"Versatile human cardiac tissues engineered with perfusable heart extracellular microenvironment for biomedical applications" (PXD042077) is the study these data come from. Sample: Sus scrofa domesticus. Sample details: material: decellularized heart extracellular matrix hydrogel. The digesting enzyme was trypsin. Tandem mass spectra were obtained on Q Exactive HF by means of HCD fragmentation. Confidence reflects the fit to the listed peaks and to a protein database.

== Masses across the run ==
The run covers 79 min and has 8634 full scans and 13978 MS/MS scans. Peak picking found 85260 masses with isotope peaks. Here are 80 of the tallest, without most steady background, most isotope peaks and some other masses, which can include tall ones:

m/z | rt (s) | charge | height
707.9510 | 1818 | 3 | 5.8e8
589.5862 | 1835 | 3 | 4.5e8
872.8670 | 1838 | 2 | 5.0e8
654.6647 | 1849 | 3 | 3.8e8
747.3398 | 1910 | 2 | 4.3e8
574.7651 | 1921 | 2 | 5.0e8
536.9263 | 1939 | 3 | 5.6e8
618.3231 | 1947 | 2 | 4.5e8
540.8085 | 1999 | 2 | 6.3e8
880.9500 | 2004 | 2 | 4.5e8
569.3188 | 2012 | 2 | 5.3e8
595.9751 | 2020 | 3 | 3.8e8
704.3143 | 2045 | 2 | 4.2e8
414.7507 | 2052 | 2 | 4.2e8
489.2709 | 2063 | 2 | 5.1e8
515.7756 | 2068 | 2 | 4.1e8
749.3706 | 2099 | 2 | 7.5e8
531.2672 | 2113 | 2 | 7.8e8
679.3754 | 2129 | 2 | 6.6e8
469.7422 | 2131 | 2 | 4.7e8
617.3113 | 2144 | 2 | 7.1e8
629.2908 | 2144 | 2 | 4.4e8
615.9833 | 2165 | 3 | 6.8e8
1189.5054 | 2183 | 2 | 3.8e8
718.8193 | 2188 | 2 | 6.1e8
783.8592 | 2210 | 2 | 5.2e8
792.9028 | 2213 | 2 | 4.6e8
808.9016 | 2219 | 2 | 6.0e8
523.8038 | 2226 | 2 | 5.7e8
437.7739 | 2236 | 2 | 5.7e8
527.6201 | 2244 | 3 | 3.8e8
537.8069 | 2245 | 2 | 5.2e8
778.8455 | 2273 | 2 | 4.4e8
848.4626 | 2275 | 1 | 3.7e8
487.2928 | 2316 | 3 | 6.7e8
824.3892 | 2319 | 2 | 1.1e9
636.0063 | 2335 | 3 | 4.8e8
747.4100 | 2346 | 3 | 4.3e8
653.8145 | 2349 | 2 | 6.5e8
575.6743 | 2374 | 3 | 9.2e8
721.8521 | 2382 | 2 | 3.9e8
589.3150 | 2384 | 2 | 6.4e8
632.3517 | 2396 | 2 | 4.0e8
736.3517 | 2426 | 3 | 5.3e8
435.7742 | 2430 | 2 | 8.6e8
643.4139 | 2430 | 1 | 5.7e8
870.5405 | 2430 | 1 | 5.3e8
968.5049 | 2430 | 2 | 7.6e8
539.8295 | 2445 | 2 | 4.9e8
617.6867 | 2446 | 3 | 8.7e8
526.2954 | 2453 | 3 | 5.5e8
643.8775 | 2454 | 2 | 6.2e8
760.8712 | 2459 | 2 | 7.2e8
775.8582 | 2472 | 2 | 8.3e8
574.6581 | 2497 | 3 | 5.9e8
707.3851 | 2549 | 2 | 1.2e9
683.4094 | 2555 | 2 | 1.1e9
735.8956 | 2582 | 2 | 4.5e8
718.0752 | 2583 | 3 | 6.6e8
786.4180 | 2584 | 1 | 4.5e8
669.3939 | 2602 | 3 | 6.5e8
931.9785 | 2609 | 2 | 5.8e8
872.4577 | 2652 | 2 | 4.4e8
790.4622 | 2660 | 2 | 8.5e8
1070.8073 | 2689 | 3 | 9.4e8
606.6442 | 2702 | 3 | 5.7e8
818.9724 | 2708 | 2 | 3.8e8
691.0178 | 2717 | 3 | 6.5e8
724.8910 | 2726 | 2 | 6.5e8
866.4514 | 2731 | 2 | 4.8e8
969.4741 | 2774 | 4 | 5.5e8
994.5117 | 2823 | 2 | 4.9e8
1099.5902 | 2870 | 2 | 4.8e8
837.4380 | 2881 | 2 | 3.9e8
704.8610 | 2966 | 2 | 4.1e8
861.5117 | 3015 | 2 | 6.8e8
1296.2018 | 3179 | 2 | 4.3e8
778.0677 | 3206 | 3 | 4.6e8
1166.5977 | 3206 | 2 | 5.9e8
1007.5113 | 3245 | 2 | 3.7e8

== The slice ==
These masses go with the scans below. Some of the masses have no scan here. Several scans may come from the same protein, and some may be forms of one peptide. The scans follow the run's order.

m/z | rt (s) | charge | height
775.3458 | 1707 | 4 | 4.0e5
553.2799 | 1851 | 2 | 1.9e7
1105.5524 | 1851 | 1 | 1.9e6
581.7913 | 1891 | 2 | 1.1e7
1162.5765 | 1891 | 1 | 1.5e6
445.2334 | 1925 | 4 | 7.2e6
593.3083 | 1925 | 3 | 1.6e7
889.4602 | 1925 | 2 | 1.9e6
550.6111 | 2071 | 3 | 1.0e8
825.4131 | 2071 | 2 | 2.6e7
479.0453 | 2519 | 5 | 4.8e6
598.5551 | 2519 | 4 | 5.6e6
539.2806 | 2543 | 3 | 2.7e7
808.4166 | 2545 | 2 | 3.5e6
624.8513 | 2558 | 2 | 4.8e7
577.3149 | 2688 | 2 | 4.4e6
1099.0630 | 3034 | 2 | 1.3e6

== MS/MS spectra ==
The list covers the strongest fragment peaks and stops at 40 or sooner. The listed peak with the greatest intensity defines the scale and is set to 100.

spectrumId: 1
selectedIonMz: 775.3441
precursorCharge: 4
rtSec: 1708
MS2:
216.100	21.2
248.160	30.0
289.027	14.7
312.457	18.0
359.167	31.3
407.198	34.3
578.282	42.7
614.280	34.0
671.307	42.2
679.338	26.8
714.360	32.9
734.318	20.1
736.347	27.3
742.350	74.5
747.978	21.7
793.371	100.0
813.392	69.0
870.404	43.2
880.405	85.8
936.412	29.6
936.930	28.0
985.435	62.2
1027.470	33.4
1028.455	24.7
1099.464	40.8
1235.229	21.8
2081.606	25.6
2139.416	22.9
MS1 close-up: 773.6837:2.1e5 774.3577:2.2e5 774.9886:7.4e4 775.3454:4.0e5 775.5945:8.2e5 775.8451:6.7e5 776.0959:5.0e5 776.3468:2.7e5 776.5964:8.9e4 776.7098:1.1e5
Best match: DSRPSQAAGDNQGDEAKDQTFSGGTSQDTK
Certainty: almost certain, 99%
Source protein: Thyroid hormone receptor-associated protein 3 (THRAP3, A0A4X1VYM7)
Peak identities:
* 248.160 = y2
* 578.282 = y5
* 679.338 = y6
* 736.347 = y7
* 793.371 = y8
* 880.405 = y9
* 1027.470 = y10
* 936.412 = y18 2+
* 359.167 = b3
* 671.307 = b6
* 742.350 = b7
* 813.392 = b8
* 407.198 = b8 2+
* 870.404 = b9
* 985.435 = b10
* 1099.464 = b11
* 614.280 = b12 2+
* 216.100 = int. SQ

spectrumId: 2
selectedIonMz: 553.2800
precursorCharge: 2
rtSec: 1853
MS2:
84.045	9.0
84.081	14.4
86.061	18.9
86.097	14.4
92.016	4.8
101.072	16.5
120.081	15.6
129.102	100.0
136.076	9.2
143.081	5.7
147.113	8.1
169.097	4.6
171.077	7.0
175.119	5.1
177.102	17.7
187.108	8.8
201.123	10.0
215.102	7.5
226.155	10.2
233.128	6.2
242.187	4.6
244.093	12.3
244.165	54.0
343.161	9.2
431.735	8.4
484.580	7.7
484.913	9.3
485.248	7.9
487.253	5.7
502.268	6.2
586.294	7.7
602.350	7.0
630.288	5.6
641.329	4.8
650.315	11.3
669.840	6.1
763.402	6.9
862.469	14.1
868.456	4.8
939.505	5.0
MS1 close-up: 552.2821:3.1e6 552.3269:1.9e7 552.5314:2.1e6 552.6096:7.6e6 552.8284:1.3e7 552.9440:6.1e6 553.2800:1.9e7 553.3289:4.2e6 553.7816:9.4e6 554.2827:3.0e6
Best match: VDQLYQDPK
Certainty: almost certain, 99%
Source protein: Alpha-1,4 glucan phosphorylase (A0A4X1V5I1)
Peak identities:
* 147.113 = y1
* 244.165 = y2
* 487.253 = y4
* 650.315 = y5
* 763.402 = y6
* 215.102 = b2
* 343.161 = b3
* 129.102 = y1-H2O
* 226.155 = y2-H2O
* 187.108 = a2
* 84.045 = imm. Q-NH3
* 84.081 = imm. K-NH3
* 86.097 = imm. L/I
* 101.072 = imm. Q
* 136.076 = imm. Y

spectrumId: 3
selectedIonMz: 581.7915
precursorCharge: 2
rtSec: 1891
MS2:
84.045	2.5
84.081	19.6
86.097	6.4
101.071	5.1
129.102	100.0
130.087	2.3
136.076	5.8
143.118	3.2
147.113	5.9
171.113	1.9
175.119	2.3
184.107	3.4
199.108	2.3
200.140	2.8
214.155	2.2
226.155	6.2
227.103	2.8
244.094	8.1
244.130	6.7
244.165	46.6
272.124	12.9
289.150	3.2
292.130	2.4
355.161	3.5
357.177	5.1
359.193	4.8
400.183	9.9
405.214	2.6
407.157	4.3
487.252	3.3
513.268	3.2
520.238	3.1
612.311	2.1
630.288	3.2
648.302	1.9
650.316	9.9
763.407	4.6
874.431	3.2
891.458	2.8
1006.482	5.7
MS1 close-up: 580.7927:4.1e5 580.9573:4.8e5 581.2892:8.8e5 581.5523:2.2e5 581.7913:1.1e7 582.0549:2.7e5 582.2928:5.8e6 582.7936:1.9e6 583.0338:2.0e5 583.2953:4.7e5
Compared with scan 2, the neutral mass is about 57.02 Da heavier. The peaks in common include scan 2's y1, y2, y4 and y5. Moved by the same mass: scan 2's b2 to 272.124, b3 to 400.183.
Best match: [Carbamidomethyl]-VDQLYQDPK
Certainty: highly likely, 90%
Source protein: Alpha-1,4 glucan phosphorylase (A0A4X1V5I1)
Peak identities:
* 147.113 = y1
* 244.165 = y2
* 359.193 = y3
* 487.252 = y4
* 244.130 = y4 2+
* 650.316 = y5
* 891.458 = y7
* 1006.482 = y8
* 272.124 = b2
* 400.183 = b3
* 513.268 = b4
* 130.087 = y1-NH3
* 226.155 = y2-H2O
* 874.431 = y7-NH3
* 129.102 = a1
* 244.094 = int. DQ
* 292.130 = int. YQ
* 357.177 = int. DQL
* 405.214 = int. QLY
* 407.157 = int. YQD
* 520.238 = int. DQLY
* 84.045 = imm. Q-NH3
* 84.081 = imm. K-NH3
* 86.097 = imm. L/I
* 101.071 = imm. Q
* 136.076 = imm. Y

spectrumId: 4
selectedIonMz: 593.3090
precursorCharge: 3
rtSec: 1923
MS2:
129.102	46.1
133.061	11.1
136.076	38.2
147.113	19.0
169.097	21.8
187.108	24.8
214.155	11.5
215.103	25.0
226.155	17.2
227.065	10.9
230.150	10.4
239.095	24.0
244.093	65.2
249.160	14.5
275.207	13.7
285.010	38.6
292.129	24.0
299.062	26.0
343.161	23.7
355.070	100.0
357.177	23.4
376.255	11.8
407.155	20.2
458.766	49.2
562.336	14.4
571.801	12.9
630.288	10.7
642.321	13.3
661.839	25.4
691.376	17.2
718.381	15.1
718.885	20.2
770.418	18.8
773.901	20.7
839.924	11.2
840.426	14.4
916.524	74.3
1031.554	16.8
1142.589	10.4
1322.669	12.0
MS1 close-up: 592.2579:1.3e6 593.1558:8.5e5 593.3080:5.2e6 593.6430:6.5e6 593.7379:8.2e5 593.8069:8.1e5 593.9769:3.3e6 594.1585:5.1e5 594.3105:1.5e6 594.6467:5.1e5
Relative to scan 2, this peptide measures about 672.36 Da heavier. The peaks in common include scan 2's b2, b3 and y1. Shifted by that mass: scan 2's y2 to 916.524 (y7 here), y5 to 1322.669 (y10 here).
Best match: VDQLYQDPKEWTKK
Certainty: almost certain, 99%
Source protein: Alpha-1,4 glucan phosphorylase (A0A4X1V5I1)
Peak identities:
* 147.113 = y1
* 275.207 = y2
* 376.255 = y3
* 562.336 = y4
* 691.376 = y5
* 916.524 = y7
* 458.766 = y7 2+
* 1031.554 = y8
* 1322.669 = y10
* 661.839 = y10 2+
* 718.381 = y11 2+
* 839.924 = y13 2+
* 215.103 = b2
* 343.161 = b3
* 129.102 = y1-H2O
* 1142.589 = y9-NH3
* 773.901 = y12-NH3 2+
* 187.108 = a2
* 226.155 = int. PK
* 230.150 = int. TK
* 244.093 = int. DQ
* 292.129 = int. YQ
* 357.177 = int. DQL
* 407.155 = int. YQD
* 642.321 = int. PKEWT
* 770.418 = int. PKEWTK
* 136.076 = imm. Y
* 718.885 = y11 2+ isotope
* 840.426 = y13 2+ isotope

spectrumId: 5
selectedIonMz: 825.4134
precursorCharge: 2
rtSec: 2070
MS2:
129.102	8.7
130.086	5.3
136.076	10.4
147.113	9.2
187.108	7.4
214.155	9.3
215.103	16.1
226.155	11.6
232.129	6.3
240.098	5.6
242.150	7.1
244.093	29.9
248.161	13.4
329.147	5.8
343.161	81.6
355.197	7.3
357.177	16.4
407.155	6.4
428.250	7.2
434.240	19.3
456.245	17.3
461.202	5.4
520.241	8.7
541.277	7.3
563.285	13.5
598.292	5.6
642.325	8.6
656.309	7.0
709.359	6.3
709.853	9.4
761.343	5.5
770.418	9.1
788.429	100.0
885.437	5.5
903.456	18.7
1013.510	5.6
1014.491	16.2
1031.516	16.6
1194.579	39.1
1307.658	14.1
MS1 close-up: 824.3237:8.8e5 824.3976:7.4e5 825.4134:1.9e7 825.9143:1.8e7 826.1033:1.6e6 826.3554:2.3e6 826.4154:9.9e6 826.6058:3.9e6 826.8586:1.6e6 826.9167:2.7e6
Relative to scan 4, the neutral mass is about 128.09 Da lighter. The peaks in common include that scan's b2, b3 and y1. Shifted by that mass: scan 4's y3 to 248.161 (y2 here), y4 to 434.240 (y3 here), y5 to 563.285 (y4 here), y7 to 788.429 (y6 here), y8 to 903.456 (y7 here).
Best match: VDQLYQDPKEWTK
Certainty: almost certain, 99%
Source protein: Alpha-1,4 glucan phosphorylase (A0A4X1V5I1)
Peak identities:
* 147.113 = y1
* 248.161 = y2
* 434.240 = y3
* 563.285 = y4
* 788.429 = y6
* 903.456 = y7
* 1031.516 = y8
* 1194.579 = y9
* 1307.658 = y10
* 215.103 = b2
* 343.161 = b3
* 456.245 = b4
* 129.102 = y1-H2O
* 130.086 = y1-NH3
* 770.418 = y6-H2O
* 1013.510 = y8-H2O
* 1014.491 = y8-NH3
* 709.359 = y11-H2O 2+
* 709.853 = y11-NH3 2+
* 187.108 = a2
* 428.250 = a4
* 214.155 = int. QL-CO
* 226.155 = int. PK
* 242.150 = int. QL
* 244.093 = int. DQ
* 355.197 = int. PKE
* 357.177 = int. DQL
* 407.155 = int. YQD
* 520.241 = int. DQLY
* 541.277 = int. PKEW
* 642.325 = int. PKEWT
* 136.076 = imm. Y

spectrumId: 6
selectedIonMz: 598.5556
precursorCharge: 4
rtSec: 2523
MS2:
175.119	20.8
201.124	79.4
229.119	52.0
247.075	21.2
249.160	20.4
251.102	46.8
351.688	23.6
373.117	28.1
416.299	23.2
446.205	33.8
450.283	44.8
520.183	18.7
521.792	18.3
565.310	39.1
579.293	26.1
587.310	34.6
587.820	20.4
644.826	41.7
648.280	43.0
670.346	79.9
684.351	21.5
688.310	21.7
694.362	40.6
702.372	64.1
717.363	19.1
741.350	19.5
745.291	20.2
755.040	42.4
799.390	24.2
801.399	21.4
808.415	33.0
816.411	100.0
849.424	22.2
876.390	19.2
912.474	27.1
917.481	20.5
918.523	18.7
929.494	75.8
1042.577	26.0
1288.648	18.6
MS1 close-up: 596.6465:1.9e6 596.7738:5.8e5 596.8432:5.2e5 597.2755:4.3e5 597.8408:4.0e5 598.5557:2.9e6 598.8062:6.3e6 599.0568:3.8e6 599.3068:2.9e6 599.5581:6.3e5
Best match: KPDC[Carbamidomethyl]FKDLVDMLLNHDRFK
Certainty: almost certain, 99%
Source protein: Alpha-1,4 glucan phosphorylase (A0A4X1V5I1)
Peak identities:
* 450.283 = y3
* 565.310 = y4
* 702.372 = y5
* 351.688 = y5 2+
* 816.411 = y6
* 929.494 = y7
* 1042.577 = y8
* 521.792 = y8 2+
* 587.310 = y9 2+
* 1288.648 = y10
* 644.826 = y10 2+
* 694.362 = y11 2+
* 808.415 = y13 2+
* 684.351 = y16 3+
* 755.040 = y18 3+
* 648.280 = b5
* 446.205 = b7 2+
* 799.390 = y6-NH3
* 912.474 = y7-NH3
* 201.124 = int. DL-CO
* 229.119 = int. DL
* 247.075 = int. DM
* 373.117 = int. PDC[Carbamidomethyl]
* 520.183 = int. PDC[Carbamidomethyl]F

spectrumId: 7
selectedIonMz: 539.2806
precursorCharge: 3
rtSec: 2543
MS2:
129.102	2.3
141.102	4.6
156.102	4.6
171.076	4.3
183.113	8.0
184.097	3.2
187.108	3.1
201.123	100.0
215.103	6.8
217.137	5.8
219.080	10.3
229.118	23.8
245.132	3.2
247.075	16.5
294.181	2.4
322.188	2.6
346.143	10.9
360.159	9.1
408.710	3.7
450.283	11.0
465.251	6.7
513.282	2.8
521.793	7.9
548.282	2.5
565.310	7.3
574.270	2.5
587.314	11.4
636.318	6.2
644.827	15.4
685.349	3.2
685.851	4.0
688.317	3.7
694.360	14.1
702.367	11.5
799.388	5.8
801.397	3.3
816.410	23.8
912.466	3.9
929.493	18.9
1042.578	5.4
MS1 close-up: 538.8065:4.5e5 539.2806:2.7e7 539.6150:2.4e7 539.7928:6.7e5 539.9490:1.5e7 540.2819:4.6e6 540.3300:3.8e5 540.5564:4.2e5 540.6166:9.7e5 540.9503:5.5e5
Compared with scan 6, the neutral mass is about 775.37 Da lighter. Shared peaks include scan 6's y5, y6, y7, y8, y8 2+, y9 2+, y10 2+ and y11 2+.
Best match: DLVDMLLNHDRFK
Certainty: almost certain, 99%
Source protein: Alpha-1,4 glucan phosphorylase (A0A4X1V5I1)
Peak identities:
* 294.181 = y2
* 450.283 = y3
* 565.310 = y4
* 702.367 = y5
* 816.410 = y6
* 408.710 = y6 2+
* 929.493 = y7
* 465.251 = y7 2+
* 1042.578 = y8
* 521.793 = y8 2+
* 587.314 = y9 2+
* 644.827 = y10 2+
* 694.360 = y11 2+
* 229.118 = b2
* 129.102 = y1-H2O
* 548.282 = y4-NH3
* 799.388 = y6-NH3
* 912.466 = y7-NH3
* 513.282 = y8-NH3 2+
* 636.318 = y10-NH3 2+
* 685.851 = y11-NH3 2+
* 201.123 = a2
* 187.108 = int. VD-CO
* 215.103 = int. VD
* 217.137 = int. ML-CO
* 219.080 = int. DM-CO
* 245.132 = int. ML
* 247.075 = int. DM
* 346.143 = int. VDM
* 360.159 = int. DML

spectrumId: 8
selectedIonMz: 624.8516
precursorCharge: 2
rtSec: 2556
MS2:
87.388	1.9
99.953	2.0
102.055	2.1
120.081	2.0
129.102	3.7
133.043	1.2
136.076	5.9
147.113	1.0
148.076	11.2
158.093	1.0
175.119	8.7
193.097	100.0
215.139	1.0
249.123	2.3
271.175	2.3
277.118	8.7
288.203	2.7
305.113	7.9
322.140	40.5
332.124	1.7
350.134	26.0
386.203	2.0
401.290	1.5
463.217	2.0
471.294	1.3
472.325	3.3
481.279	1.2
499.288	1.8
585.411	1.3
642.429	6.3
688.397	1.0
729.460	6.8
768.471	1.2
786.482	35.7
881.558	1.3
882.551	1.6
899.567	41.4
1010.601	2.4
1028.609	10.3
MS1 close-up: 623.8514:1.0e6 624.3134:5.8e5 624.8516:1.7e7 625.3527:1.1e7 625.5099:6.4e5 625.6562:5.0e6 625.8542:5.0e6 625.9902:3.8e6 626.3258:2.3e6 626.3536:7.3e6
Best match: no confident match

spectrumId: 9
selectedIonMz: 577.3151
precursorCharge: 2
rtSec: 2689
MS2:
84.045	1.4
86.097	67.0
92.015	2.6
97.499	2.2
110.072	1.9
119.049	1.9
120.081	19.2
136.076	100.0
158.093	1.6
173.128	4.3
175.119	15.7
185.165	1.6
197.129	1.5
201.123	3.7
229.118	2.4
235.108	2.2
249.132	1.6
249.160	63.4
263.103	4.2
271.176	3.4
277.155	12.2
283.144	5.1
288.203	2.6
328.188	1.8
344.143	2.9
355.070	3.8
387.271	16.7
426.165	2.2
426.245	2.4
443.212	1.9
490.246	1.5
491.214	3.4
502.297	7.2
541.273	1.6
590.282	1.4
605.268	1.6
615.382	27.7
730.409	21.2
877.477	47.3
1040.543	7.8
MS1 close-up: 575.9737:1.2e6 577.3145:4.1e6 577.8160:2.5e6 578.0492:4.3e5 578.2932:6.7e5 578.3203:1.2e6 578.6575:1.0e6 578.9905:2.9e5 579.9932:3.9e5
Best match: LYFDLDVIR
Certainty: almost certain, 99%
Source protein: Multimerin-2 (A0A4X1VHL5)
Peak identities:
* 175.119 = y1
* 288.203 = y2
* 387.271 = y3
* 502.297 = y4
* 615.382 = y5
* 730.409 = y6
* 877.477 = y7
* 1040.543 = y8
* 277.155 = b2
* 158.093 = y1-NH3
* 271.176 = y2-NH3
* 249.160 = a2
* 201.123 = int. DL-CO
* 229.118 = int. DL
* 235.108 = int. FD-CO
* 263.103 = int. FD
* 328.188 = int. LDV
* 344.143 = int. DLD
* 426.165 = int. YFD
* 443.212 = int. DLDV
* 491.214 = int. FDLD
* 86.097 = imm. L/I
* 120.081 = imm. F
* 136.076 = imm. Y

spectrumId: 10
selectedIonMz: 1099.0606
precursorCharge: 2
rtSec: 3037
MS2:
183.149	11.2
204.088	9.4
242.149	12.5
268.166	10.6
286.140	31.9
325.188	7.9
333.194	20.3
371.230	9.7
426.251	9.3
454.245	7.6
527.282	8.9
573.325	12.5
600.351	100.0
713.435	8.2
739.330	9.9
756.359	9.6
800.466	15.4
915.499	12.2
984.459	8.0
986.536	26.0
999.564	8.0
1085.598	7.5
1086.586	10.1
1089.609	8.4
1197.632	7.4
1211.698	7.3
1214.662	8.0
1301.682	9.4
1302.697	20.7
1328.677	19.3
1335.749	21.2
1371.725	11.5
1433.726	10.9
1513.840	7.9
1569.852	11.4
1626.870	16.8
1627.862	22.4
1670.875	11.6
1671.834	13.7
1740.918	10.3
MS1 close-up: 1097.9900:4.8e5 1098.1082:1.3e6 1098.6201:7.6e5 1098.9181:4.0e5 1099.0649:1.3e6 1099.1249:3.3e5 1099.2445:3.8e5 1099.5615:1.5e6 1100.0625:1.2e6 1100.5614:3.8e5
Best match: LGDLQNDIDQVADSLPGLWK
Certainty: almost certain, 99%
Source protein: Multimerin-2 (A0A4X1VHL5)
Peak identities:
* 333.194 = y2
* 600.351 = y5
* 713.435 = y6
* 800.466 = y7
* 915.499 = y8
* 986.536 = y9
* 1085.598 = y10
* 1328.677 = y12
* 286.140 = b3
* 527.282 = b5
* 756.359 = b7
* 984.459 = b9
* 739.330 = b7-NH3
* 242.149 = int. LQ
* 268.166 = int. LPG
* 454.245 = int. PGLW

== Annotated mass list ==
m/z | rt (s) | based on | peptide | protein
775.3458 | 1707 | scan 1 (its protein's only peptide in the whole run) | DSRPSQAAGDNQGDEAKDQTFSGGTSQDTK | THRAP3 (rests on one peptide)
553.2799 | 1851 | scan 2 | VDQLYQDPK | Alpha-1,4 glucan phosphorylase (A0A4X1V5I1)
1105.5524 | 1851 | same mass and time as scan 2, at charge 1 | VDQLYQDPK | Alpha-1,4 glucan phosphorylase (A0A4X1V5I1)
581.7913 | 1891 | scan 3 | [Carbamidomethyl]-VDQLYQDPK | Alpha-1,4 glucan phosphorylase (A0A4X1V5I1)
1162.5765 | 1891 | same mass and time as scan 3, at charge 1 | [Carbamidomethyl]-VDQLYQDPK | Alpha-1,4 glucan phosphorylase (A0A4X1V5I1)
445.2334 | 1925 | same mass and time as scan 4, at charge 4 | VDQLYQDPKEWTKK | Alpha-1,4 glucan phosphorylase (A0A4X1V5I1)
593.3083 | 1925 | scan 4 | VDQLYQDPKEWTKK | Alpha-1,4 glucan phosphorylase (A0A4X1V5I1)
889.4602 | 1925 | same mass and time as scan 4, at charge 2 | VDQLYQDPKEWTKK | Alpha-1,4 glucan phosphorylase (A0A4X1V5I1)
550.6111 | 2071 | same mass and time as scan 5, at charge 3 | VDQLYQDPKEWTK | Alpha-1,4 glucan phosphorylase (A0A4X1V5I1)
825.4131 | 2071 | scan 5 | VDQLYQDPKEWTK | Alpha-1,4 glucan phosphorylase (A0A4X1V5I1)
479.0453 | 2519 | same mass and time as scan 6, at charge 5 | KPDC[Carbamidomethyl]FKDLVDMLLNHDRFK | Alpha-1,4 glucan phosphorylase (A0A4X1V5I1)
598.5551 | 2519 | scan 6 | KPDC[Carbamidomethyl]FKDLVDMLLNHDRFK | Alpha-1,4 glucan phosphorylase (A0A4X1V5I1)
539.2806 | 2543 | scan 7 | DLVDMLLNHDRFK | Alpha-1,4 glucan phosphorylase (A0A4X1V5I1)
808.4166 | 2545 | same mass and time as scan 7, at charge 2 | DLVDMLLNHDRFK | Alpha-1,4 glucan phosphorylase (A0A4X1V5I1)
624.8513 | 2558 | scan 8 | unlabelled | -
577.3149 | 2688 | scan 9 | LYFDLDVIR | Multimerin-2 (A0A4X1VHL5)
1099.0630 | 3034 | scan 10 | LGDLQNDIDQVADSLPGLWK | Multimerin-2 (A0A4X1VHL5)

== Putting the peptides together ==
- Scans 2, 3, 4, 5, 6 and 7: 5 peptides of Alpha-1,4 glucan phosphorylase (A0A4X1V5I1). These scans cover residues 755-773 and 788-801 of its 843 residues.
- Scans 9 and 10: 2 peptides of Multimerin-2 (A0A4X1VHL5). These scans cover residues 189-208 and 504-512 of its 947 residues.